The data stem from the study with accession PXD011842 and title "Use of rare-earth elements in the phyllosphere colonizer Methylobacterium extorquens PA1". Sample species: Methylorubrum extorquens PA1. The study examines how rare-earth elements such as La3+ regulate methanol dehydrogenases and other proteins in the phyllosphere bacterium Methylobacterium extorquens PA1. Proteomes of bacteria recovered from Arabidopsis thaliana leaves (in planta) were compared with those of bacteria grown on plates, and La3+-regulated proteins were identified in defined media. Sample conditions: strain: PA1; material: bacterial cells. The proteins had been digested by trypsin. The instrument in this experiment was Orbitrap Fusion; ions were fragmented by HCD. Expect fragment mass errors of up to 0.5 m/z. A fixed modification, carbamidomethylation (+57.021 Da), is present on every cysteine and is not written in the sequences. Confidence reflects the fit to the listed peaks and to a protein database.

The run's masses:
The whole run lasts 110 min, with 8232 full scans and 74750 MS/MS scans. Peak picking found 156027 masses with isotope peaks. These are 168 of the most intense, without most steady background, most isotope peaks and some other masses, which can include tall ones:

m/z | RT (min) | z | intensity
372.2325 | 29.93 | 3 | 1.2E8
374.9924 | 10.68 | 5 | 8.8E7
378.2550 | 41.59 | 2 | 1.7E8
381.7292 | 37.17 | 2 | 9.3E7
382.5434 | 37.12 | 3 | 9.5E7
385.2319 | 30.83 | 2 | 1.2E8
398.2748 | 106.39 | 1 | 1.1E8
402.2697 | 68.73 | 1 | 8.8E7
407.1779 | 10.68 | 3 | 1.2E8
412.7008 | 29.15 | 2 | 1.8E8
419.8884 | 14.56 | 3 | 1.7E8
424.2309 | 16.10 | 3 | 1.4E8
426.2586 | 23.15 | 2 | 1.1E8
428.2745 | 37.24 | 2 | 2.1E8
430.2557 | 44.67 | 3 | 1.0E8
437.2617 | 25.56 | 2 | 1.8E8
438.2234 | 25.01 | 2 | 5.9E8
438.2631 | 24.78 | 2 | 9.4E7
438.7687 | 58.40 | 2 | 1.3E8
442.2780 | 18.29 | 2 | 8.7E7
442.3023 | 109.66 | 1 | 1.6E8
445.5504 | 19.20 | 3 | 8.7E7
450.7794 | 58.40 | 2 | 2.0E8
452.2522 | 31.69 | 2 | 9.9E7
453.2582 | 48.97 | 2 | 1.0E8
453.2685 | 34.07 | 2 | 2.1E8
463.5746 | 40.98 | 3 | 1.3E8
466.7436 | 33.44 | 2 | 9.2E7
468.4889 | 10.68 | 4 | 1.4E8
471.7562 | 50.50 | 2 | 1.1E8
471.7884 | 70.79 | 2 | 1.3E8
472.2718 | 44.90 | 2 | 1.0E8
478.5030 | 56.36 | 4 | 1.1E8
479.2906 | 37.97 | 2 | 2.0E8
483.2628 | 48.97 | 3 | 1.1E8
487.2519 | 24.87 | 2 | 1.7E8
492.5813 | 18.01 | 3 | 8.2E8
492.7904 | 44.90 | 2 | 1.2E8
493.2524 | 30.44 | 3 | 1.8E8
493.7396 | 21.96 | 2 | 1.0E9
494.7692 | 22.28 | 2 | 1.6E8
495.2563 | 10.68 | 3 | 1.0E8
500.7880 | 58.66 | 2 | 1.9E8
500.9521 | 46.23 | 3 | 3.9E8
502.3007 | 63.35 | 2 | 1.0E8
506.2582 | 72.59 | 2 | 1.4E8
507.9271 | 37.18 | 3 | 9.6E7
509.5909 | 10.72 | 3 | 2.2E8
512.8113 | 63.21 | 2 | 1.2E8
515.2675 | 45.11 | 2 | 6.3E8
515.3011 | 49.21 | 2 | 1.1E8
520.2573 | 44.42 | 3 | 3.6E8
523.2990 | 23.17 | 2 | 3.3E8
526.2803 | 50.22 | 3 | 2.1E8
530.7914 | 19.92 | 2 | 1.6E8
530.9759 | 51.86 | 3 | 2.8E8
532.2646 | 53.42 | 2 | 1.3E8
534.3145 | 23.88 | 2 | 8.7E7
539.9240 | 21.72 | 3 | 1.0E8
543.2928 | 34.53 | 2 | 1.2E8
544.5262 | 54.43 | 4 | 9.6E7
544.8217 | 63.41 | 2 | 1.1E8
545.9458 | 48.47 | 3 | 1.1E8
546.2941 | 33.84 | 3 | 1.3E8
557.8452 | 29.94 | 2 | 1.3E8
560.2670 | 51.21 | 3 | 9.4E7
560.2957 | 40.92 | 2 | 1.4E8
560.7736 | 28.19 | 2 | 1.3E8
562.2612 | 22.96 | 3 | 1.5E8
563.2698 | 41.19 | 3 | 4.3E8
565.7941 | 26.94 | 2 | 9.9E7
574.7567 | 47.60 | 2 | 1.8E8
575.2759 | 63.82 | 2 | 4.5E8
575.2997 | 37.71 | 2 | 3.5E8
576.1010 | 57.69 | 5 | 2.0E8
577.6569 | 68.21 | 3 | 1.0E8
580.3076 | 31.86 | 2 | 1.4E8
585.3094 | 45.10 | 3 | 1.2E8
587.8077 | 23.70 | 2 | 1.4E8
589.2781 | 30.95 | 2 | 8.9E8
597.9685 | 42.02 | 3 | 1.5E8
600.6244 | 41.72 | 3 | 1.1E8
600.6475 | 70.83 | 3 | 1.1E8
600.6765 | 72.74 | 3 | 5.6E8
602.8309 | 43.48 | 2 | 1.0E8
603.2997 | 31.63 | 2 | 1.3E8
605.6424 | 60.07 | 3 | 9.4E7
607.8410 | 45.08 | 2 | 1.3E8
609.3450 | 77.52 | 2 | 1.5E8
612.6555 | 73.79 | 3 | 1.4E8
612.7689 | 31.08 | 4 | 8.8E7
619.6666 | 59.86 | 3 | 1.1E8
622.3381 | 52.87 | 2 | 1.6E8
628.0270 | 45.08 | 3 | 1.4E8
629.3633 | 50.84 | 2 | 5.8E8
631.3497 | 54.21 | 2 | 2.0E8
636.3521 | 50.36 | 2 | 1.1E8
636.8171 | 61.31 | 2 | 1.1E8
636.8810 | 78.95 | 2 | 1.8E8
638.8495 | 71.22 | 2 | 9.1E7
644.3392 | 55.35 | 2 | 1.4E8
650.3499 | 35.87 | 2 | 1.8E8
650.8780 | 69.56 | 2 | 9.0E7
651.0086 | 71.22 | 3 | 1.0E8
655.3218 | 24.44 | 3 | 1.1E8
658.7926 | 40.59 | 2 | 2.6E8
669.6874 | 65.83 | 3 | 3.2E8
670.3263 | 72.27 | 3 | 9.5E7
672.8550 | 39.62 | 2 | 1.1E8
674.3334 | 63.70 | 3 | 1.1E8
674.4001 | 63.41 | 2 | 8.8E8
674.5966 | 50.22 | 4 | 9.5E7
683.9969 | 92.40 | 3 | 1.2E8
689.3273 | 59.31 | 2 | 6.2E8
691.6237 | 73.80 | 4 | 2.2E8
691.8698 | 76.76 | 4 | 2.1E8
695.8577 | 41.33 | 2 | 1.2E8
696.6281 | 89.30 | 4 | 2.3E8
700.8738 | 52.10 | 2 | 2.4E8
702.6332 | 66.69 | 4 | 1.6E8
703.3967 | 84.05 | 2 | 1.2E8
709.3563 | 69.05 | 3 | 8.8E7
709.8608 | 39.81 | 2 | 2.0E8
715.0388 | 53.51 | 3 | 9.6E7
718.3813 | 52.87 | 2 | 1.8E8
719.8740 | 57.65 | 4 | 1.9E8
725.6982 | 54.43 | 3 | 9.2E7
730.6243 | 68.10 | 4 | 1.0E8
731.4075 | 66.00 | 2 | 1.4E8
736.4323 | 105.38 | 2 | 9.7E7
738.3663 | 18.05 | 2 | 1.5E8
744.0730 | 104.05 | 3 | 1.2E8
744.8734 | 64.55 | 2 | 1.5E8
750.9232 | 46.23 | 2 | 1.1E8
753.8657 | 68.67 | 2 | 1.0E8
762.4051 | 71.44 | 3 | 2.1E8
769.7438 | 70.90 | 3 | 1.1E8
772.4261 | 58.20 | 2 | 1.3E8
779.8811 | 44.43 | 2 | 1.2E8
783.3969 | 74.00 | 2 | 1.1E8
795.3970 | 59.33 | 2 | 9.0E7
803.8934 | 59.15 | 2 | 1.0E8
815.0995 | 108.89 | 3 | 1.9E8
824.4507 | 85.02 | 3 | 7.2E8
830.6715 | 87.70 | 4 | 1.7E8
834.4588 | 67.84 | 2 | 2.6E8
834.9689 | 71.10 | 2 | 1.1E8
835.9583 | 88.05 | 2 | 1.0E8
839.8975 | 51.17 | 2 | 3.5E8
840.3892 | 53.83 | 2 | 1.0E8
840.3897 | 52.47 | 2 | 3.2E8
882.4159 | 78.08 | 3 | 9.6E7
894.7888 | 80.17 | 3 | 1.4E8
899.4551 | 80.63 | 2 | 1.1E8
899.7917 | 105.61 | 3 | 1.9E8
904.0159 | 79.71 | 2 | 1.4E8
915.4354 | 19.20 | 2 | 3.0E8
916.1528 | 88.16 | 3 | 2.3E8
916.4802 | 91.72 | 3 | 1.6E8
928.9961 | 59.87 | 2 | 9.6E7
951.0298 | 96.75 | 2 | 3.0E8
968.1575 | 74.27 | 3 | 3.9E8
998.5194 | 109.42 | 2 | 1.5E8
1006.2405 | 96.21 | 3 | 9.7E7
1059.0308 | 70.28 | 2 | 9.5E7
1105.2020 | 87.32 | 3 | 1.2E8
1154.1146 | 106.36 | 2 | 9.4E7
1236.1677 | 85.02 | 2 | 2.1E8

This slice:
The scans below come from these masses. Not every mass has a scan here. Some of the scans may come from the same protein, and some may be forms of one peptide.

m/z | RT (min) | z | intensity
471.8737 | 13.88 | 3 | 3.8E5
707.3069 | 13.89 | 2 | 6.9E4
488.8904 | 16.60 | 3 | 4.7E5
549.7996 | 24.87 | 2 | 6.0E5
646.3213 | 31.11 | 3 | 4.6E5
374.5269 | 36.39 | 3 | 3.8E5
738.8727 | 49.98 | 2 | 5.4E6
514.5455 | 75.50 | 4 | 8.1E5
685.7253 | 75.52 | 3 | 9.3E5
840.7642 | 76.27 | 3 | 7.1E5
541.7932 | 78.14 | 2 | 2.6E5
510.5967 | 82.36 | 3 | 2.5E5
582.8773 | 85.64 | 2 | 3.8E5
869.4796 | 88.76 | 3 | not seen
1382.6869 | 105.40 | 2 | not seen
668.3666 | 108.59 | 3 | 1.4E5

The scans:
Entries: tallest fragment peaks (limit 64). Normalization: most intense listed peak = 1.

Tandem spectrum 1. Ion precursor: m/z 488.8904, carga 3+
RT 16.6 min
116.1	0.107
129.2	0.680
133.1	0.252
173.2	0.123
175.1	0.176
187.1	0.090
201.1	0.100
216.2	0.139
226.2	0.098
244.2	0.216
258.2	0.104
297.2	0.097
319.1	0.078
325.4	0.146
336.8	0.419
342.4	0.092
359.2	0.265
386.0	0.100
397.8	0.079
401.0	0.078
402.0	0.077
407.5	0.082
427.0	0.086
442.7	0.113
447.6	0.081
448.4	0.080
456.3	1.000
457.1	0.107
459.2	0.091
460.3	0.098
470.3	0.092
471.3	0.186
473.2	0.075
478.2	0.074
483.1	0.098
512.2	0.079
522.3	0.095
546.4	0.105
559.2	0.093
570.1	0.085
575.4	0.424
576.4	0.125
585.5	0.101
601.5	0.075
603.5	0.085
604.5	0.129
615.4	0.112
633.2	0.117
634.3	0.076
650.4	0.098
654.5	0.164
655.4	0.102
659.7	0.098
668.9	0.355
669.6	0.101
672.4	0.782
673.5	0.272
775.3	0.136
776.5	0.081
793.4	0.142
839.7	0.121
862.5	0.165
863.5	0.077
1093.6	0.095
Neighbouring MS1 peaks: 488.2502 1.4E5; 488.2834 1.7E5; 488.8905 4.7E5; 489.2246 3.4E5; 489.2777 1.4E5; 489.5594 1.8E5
Candidate: GADKTCCPSEIAR
Certainty: almost certain
Other possibilities: none found
Protein: DUF3253 domain-containing protein (BK022_08225, A0A1S1P6W3, Methylorubrum extorquens)
Identified fragments: b2 (129.2), y1 (175.1), a3 (216.2), b3-H2O (226.2), b3 (244.2), y6^2+ (336.8), y3 (359.2), b5-NH3 (456.3), b5-NH3 isotope (457.1), y12^3+ or y4-H2O (470.3), y4-NH3 (471.3), b5 (473.2), precursor-H2O^3+ (483.1), y5 (575.4), y5 isotope (576.4), b11-H2O^2+ (601.5), b6-H2O (615.4), y11^2+ (668.9), y6 (672.4), y6 isotope (673.5), b7-H2O (775.3), b7-H2O isotope (776.5), b7 (793.4), y9 (1093.6)

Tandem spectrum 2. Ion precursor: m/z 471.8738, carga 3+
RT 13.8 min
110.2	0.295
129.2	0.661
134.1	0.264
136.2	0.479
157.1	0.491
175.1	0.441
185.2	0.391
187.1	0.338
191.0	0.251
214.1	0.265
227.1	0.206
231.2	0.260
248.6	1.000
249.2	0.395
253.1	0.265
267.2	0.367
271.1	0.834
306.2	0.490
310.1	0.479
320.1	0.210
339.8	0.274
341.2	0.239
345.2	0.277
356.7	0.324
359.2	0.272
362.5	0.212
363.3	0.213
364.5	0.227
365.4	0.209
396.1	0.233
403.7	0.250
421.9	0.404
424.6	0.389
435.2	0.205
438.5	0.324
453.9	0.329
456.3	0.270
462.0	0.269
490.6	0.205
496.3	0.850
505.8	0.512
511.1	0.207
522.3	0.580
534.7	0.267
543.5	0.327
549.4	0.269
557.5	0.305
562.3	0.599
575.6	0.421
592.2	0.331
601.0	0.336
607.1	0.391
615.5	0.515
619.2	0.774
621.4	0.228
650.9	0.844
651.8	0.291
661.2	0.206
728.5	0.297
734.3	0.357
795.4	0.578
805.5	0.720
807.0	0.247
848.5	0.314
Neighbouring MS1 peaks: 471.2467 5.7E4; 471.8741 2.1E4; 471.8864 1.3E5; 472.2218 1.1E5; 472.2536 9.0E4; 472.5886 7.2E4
Candidate: VAEHEGGDPSEMR
Certainty: almost certain
Other possibilities: none found
Protein: Uncharacterized protein (TK0001_2288, A0A2N9ANZ7, Methylorubrum extorquens)
Identified fragments: H immonium (110.2), y1-H2O (157.1), y1 (175.1), y2 (306.2), y7^2+ (396.1), y8^2+ (424.6), y3 (435.2), b10^2+ (490.6), y4 (522.3), y5 (619.2), y6 (734.3), b8 (795.4), y8 (848.5)

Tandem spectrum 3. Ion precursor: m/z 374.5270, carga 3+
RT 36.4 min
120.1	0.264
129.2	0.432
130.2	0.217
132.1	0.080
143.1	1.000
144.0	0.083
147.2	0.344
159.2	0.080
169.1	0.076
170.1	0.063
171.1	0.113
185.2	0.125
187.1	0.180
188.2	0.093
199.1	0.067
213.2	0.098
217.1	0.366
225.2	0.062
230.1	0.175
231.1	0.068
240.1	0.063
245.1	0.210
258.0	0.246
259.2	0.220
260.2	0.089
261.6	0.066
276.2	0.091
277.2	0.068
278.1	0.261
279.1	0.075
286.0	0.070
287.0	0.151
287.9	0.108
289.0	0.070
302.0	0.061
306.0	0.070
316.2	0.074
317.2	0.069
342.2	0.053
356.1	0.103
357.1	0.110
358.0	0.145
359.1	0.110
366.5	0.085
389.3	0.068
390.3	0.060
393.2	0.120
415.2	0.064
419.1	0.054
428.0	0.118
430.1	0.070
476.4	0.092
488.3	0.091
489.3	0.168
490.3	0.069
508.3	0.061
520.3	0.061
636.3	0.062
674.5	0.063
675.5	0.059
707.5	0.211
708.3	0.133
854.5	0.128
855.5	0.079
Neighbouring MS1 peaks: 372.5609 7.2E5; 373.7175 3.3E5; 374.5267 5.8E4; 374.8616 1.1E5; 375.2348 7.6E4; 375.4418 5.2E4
Candidate: GLPFAKDDMK
Certainty: almost certain
Other possibilities: none found
Protein: Alkene reductase (KEC54_11700, A0A2N9AT55, Methylorubrum extorquens)
Identified fragments: F immonium (120.1), y1-H2O (129.2), a2 (143.1), y1 (147.2), b2 (171.1), y5^3+ (213.2), a3 (240.1), y2 (278.1), y3 (393.2), b4 (415.2), y7^2+ (428.0), y8^2+ (476.4), b9^2+ (488.3), y4 (508.3), y5 (636.3), y6 (707.5), y7 (854.5), y7 isotope (855.5)

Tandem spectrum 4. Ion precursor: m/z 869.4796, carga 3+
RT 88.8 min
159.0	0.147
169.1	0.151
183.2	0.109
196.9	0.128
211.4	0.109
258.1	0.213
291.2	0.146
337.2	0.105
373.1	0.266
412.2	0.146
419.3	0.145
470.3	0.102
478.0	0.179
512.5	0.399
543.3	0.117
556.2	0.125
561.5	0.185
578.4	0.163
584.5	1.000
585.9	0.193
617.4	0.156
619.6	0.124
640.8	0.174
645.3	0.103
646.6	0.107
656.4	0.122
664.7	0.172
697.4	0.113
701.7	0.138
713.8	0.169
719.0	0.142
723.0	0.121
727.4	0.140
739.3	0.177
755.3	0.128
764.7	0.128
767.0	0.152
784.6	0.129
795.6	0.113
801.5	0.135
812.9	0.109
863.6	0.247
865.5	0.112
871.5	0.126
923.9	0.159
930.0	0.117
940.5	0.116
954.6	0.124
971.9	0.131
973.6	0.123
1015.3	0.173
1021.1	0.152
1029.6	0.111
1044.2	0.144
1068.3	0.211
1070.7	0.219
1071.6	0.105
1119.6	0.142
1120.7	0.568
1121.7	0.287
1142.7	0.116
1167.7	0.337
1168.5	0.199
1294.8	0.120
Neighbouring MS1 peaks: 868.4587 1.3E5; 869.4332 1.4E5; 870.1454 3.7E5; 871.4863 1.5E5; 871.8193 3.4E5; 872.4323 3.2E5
Candidate: ALLKDWGAVSAVDLPPAAVAGEALSGK
Certainty: highly likely
Other possibilities: none found
Protein: Uncharacterized protein (TK0001_2288, A0A2N9ANZ7, Methylorubrum extorquens)
Identified fragments: W immonium (159.0), y3 (291.2), b9^2+ (478.0), b10-H2O^2+ (512.5), y13^2+ (584.5), y14^2+ (640.8), b6 (727.4), b7 (784.6), precursor-H2O^3+ (863.6), y21^2+ (940.5), b9 (954.6), y11 or b20^2+ (973.6), y12 (1070.7), y12 isotope (1071.6), y13 (1167.7)

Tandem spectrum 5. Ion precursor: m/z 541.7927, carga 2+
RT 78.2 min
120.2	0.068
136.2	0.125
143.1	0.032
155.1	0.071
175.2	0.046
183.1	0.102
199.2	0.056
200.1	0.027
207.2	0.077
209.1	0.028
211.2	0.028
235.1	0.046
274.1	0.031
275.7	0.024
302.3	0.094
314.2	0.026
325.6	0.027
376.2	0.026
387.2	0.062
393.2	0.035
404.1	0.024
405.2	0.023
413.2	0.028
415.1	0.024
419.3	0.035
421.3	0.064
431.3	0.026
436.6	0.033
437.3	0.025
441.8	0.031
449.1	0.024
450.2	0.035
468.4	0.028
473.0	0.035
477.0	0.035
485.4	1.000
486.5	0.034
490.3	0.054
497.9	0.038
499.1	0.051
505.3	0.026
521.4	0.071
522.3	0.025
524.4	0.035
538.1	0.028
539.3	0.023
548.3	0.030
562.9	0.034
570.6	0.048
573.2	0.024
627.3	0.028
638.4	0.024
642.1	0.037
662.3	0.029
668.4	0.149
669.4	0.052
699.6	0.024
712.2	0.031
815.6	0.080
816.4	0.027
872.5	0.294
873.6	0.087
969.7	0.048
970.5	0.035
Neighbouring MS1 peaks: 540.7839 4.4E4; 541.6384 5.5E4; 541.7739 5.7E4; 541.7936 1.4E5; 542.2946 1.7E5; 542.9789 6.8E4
Candidate: LPGFFQAFR
Certainty: almost certain
Other possibilities: none found
Protein: Uncharacterized protein (TK0001_2288, A0A2N9ANZ7, Methylorubrum extorquens)
Identified fragments: F immonium (120.2), y1 (175.2), a2 (183.1), b2 (211.2), y3 (393.2), y8^2+ (485.4), y4 (521.4), y4 isotope (522.3), y5 (668.4), y5 isotope (669.4), y6 (815.6), y6 isotope (816.4), y7 (872.5), y7 isotope (873.6)

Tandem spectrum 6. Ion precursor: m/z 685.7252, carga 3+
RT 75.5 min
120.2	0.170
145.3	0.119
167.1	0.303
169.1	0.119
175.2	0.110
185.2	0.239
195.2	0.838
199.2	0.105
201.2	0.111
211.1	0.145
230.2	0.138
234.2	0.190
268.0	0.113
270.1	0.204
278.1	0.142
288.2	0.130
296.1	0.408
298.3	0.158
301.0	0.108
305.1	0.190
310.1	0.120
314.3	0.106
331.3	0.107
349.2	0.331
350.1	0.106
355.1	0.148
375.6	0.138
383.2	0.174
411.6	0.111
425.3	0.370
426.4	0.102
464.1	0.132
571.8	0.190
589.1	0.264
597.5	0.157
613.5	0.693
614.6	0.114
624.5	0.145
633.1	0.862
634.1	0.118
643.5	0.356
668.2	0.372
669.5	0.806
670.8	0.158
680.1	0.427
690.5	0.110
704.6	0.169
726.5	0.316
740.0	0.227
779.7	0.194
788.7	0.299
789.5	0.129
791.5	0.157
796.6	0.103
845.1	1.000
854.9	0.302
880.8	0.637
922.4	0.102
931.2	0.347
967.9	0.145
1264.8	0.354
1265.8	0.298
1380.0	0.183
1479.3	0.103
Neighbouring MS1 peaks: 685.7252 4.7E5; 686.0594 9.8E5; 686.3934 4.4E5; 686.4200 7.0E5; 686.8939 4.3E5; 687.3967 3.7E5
Candidate: GHTAPLVDPAELKLPLLDR
Certainty: almost certain
Other possibilities: none found
Protein: NAD(P)H-dependent oxidoreductase (KEC54_13350, A0AAX3WPH6, Methylorubrum extorquens)
Identified fragments: a2 (167.1), y1 (175.2), b2 (195.2), b3-H2O (278.1), b3 (296.1), b4-H2O (349.2), b4-H2O isotope (350.1), b5 (464.1), y5 (613.5), y5 isotope (614.6), y11^2+ (633.1), precursor-H2O^3+ (680.1), y12^2+ (690.5), y6 (726.5), y13^2+ (740.0), b8 (791.5), y14^2+ (796.6), y15^2+ (845.1), y7 (854.9), y16^2+ (880.8), y17^2+ (931.2), y8 (967.9), y11 (1264.8), y11 isotope (1265.8), y12 (1380.0)

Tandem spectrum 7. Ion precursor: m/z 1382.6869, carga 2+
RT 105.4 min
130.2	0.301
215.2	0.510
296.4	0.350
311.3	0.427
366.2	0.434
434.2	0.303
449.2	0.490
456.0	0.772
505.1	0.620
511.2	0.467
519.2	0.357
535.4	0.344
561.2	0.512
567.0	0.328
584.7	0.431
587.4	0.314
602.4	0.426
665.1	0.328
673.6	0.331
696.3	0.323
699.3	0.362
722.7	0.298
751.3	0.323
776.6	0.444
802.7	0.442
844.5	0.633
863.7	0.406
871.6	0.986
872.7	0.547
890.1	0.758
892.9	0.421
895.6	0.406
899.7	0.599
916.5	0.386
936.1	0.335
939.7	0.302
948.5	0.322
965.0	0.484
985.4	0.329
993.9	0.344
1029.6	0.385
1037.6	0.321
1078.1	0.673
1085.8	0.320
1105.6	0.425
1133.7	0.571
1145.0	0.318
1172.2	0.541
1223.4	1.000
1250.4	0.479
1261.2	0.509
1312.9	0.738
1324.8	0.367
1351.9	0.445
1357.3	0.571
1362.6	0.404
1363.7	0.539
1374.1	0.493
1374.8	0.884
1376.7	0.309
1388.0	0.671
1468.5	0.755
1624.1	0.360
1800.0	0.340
Candidate: unknown

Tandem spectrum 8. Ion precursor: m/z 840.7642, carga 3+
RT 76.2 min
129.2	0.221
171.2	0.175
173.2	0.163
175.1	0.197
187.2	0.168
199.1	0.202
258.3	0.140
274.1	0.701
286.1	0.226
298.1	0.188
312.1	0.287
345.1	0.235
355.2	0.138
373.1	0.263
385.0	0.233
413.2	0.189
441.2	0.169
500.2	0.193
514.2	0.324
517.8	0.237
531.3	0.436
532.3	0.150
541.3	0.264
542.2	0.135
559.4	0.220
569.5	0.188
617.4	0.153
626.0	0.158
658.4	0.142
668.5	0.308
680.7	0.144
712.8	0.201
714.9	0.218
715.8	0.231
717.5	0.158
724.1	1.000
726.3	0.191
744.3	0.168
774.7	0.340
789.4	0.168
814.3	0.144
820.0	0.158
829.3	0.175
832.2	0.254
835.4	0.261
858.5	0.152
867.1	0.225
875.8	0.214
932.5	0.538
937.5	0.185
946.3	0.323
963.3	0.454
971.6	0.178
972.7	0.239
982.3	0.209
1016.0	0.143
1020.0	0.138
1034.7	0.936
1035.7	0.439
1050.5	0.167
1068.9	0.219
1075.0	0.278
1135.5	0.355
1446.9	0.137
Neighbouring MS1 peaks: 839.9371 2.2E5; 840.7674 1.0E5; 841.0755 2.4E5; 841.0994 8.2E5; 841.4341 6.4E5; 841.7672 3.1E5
Candidate: SADVWVLSDTPVDTPGLVHTSAPR
Certainty: almost certain
Other possibilities: none found
Protein: Uncharacterized protein (TK0001_2288, A0A2N9ANZ7, Methylorubrum extorquens)
Identified fragments: y1 (175.1), b3 (274.1), a4 (345.1), b4-H2O (355.2), b4 (373.1), y4-NH3 (413.2), y5-NH3 (514.2), y10^2+ (517.8), y5 (531.3), y5 isotope (532.3), b5-H2O (541.3), b5 (559.4), y12^2+ (626.0), b6 (658.4), y6 (668.5), y14^2+ (724.1), y15^2+ (774.7), y16^2+ (832.2), b8 (858.5), y17^2+ (875.8), y9 (937.5), y19-H2O^2+ (972.7), y10 (1034.7), y10 isotope (1035.7), y20^2+ (1075.0), y11 (1135.5), y14 (1446.9)

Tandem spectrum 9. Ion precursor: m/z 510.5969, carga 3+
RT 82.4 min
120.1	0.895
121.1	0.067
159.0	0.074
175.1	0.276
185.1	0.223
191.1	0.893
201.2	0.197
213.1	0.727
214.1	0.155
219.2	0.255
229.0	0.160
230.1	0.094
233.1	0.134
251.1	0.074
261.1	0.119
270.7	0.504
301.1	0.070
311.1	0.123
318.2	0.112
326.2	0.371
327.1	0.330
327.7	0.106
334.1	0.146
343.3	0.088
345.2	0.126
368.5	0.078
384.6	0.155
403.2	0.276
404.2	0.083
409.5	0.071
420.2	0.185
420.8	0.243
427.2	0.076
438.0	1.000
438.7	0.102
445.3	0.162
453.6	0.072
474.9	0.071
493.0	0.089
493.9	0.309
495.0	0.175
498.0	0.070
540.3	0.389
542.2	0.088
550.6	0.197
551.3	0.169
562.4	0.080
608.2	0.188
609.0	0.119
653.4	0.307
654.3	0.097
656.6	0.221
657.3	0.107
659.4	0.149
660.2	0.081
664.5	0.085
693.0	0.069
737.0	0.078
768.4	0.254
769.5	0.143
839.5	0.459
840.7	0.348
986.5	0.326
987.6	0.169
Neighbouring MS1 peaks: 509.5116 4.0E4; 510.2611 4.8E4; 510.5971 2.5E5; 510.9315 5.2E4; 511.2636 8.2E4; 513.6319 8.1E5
Candidate: AFPDLFADLHVER
Certainty: almost certain
Other possibilities: none found
Protein: Uncharacterized protein (TK0001_2288, A0A2N9ANZ7, Methylorubrum extorquens)
Identified fragments: F immonium (120.1), y1 (175.1), a2 (191.1), b2-H2O (201.2), b2 (219.2), y4^2+ (270.7), y6^2+ (384.6), y3 (403.2), y3 isotope (404.2), y7^2+ (420.2), y11^3+ (438.0), y8^2+ (493.9), y4 (540.3), y9^2+ (550.6), y10^2+ (608.2), y5 (653.4), y5 isotope (654.3), y11^2+ (656.6), y6 (768.4), y6 isotope (769.5), y7 (839.5), y8 (986.5), y8 isotope (987.6)

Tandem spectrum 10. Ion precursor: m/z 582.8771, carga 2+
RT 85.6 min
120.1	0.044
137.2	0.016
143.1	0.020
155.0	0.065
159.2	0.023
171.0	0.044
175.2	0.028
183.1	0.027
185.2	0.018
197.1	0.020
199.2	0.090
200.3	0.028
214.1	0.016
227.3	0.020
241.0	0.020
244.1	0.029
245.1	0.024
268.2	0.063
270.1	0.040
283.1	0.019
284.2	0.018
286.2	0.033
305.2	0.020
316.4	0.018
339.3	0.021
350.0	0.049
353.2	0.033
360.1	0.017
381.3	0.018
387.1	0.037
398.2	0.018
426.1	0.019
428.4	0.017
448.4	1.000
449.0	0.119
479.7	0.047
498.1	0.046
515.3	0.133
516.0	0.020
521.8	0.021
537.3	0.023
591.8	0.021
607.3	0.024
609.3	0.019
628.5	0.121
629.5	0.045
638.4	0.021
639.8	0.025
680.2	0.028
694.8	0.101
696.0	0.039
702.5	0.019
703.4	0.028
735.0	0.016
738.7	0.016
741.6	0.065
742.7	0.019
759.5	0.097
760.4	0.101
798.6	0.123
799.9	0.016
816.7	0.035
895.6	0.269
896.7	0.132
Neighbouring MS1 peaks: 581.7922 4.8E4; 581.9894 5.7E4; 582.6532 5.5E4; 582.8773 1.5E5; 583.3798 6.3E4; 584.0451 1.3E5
Candidate: LGVPGILQVLR
Certainty: almost certain
Other possibilities: none found
Protein: Uncharacterized protein (TK0001_2288, A0A2N9ANZ7, Methylorubrum extorquens)
Identified fragments: b2 (171.0), y1 (175.2), a4 (339.3), y8^2+ (448.4), y4 (515.3), b6 (537.3), y5 (628.5), y5 isotope (629.5), y6 (741.6), y6 isotope (742.7), b8-H2O (760.4), y7 (798.6), y8 (895.6), y8 isotope (896.7)

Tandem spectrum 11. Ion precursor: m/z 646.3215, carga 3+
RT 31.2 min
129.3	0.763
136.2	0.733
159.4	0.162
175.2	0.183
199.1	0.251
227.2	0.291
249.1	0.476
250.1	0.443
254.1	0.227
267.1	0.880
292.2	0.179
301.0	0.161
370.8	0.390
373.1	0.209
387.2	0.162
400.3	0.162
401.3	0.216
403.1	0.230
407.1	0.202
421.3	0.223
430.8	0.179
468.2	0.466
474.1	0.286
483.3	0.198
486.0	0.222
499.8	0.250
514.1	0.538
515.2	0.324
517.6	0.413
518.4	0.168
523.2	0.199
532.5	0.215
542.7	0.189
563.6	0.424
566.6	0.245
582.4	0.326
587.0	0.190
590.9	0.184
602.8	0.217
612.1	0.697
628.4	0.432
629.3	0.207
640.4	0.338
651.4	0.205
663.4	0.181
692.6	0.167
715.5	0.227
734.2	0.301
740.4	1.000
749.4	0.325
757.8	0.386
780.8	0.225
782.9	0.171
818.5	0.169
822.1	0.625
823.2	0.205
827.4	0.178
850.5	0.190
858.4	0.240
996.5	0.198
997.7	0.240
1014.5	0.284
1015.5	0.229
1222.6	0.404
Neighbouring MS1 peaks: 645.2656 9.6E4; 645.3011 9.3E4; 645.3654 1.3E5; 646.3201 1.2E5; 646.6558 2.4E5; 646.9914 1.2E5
Candidate: MYKEYPKGEAPEPLER
Certainty: almost certain
Other possibilities: none found
Protein: NAD(P)H-dependent oxidoreductase (KEC54_13350, A0AAX3WPH6, Methylorubrum extorquens)
Identified fragments: Y immonium (136.2), y1 (175.2), a2 (267.1), y6^2+ (370.8), y3-NH3 or b10^3+ (400.3), y4 (514.1), y10^2+ or b9^2+ (563.6), y15^3+ or y11-H2O^2+ (602.8), y11^2+ (612.1), precursor-H2O^3+ (640.4), b5 (715.5), y6 (740.4), y13^2+ (757.8), y14^2+ (822.1), y9 or b8 (997.7), y11 (1222.6)

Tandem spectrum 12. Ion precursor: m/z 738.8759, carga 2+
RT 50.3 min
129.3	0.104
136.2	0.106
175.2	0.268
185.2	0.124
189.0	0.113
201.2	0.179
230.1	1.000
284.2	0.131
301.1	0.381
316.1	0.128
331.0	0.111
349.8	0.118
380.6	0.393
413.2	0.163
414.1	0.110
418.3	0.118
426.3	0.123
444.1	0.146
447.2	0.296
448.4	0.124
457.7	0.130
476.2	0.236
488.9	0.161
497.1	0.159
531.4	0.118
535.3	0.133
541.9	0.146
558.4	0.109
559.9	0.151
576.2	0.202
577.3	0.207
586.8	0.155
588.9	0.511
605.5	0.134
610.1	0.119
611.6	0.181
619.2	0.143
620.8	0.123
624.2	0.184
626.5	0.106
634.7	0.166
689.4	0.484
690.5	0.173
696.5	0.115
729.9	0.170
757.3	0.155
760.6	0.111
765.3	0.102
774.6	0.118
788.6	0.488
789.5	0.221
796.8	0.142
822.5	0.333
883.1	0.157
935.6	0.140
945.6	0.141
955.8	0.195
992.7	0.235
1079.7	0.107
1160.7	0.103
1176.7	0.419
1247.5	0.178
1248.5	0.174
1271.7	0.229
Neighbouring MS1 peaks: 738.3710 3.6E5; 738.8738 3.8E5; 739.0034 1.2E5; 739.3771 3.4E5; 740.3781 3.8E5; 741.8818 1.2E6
Candidate: TQAPSGLGYALENR
Certainty: almost certain
Other possibilities: none found
Protein: Uncharacterized protein (TK0001_2288, A0A2N9ANZ7, Methylorubrum extorquens)
Identified fragments: Y immonium (136.2), y1 (175.2), b2 (230.1), b3-NH3 (284.2), b3 (301.1), y3 (418.3), y4 (531.4), y11^2+ (588.9), precursor-H2O^2+ (729.9), y6 (765.3), y7 (822.5), y8 (935.6), y9 (992.7), y10 (1079.7), y11 (1176.7), y12 (1247.5), y12 isotope (1248.5)

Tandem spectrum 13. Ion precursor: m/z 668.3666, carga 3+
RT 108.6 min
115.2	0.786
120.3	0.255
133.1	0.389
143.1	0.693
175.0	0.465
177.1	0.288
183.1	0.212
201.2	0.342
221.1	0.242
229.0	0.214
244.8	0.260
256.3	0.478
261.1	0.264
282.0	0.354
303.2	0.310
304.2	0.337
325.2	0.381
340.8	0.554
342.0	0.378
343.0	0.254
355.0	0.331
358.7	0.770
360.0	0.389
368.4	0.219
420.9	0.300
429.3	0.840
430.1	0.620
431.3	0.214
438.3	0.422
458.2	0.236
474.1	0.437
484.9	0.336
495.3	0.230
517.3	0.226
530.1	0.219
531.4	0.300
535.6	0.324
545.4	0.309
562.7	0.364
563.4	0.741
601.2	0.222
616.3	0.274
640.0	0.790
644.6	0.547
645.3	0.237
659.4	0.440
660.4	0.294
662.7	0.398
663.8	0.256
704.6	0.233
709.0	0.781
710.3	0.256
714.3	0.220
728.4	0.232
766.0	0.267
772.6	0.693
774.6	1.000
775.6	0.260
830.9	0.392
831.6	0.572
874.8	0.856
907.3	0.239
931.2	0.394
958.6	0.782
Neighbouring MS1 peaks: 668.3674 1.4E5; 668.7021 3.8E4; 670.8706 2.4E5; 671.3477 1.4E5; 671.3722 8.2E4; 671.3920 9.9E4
Candidate: not identified

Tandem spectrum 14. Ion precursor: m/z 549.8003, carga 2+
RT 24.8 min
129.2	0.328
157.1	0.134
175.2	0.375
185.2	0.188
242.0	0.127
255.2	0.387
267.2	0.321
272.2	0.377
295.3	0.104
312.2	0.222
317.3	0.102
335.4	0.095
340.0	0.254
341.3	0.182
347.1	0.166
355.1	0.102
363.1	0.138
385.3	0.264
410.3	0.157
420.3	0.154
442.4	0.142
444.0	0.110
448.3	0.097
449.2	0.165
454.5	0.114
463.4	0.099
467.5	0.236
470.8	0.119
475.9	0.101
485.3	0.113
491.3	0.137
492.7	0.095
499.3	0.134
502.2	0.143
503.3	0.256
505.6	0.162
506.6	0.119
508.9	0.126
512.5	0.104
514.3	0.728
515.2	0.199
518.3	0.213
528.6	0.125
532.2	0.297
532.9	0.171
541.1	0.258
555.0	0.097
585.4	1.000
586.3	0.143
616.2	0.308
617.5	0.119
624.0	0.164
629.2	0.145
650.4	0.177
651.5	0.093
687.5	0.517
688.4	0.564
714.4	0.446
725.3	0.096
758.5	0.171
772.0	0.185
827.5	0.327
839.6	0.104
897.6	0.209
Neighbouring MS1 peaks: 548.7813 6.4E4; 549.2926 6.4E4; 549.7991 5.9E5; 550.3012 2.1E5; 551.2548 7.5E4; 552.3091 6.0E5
Candidate: ALREDEIPR
Certainty: almost certain
Other possibilities: none found
Protein: Alkene reductase (KEC54_11700, A0A2N9AT55, Methylorubrum extorquens)
Identified fragments: y1-H2O or a2 (157.1), y1 (175.2), b2 (185.2), y2-NH3 (255.2), y2 (272.2), b3 (341.3), y3 (385.3), y4 (514.3), y4 isotope (515.2), precursor-H2O^2+ (541.1), b5 (585.4), b5 isotope (586.3), y5 (629.2), b6 (714.4), y6 (758.5), b7 (827.5)

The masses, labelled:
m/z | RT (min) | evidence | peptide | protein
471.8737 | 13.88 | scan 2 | VAEHEGGDPSEMR | Uncharacterized protein (A0A2N9ANZ7)
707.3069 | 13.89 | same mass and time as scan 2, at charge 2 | VAEHEGGDPSEMR | Uncharacterized protein (A0A2N9ANZ7)
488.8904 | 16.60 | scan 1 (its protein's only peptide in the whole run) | GADKTCCPSEIAR | DUF3253 domain-containing protein (A0A1S1P6W3) (rests on one peptide)
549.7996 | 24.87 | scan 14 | ALREDEIPR | Alkene reductase (A0A2N9AT55)
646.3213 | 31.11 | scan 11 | MYKEYPKGEAPEPLER | NAD(P)H-dependent oxidoreductase (A0AAX3WPH6)
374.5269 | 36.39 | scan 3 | GLPFAKDDMK | Alkene reductase (A0A2N9AT55)
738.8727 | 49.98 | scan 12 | TQAPSGLGYALENR | Uncharacterized protein (A0A2N9ANZ7)
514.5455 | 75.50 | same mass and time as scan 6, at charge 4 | GHTAPLVDPAELKLPLLDR | NAD(P)H-dependent oxidoreductase (A0AAX3WPH6)
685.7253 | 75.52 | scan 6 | GHTAPLVDPAELKLPLLDR | NAD(P)H-dependent oxidoreductase (A0AAX3WPH6)
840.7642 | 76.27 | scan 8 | SADVWVLSDTPVDTPGLVHTSAPR | Uncharacterized protein (A0A2N9ANZ7)
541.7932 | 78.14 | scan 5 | LPGFFQAFR | Uncharacterized protein (A0A2N9ANZ7)
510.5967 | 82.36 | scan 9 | AFPDLFADLHVER | Uncharacterized protein (A0A2N9ANZ7)
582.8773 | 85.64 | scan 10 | LGVPGILQVLR | Uncharacterized protein (A0A2N9ANZ7)
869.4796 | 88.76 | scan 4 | ALLKDWGAVSAVDLPPAAVAGEALSGK | Uncharacterized protein (A0A2N9ANZ7)
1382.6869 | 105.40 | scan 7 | unknown | -
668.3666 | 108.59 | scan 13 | unknown | -

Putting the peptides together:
- Scans 2, 4, 5, 8, 9, 10 and 12: 7 peptides of Uncharacterized protein (TK0001_2288, A0A2N9ANZ7, Methylorubrum extorquens). These scans cover residues 194-207, 213-234, 321-331, 481-493, 498-521 and 583-609 of its 846 residues.
- Scans 3 and 14: 2 peptides of Alkene reductase (KEC54_11700, A0A2N9AT55, Methylorubrum extorquens). These scans cover residues 142-150 and 332-341 of its 362 residues.
- Scans 6 and 11: 2 peptides of NAD(P)H-dependent oxidoreductase (KEC54_13350, A0AAX3WPH6, Methylorubrum extorquens). These scans cover residues 33-67 of its 192 residues.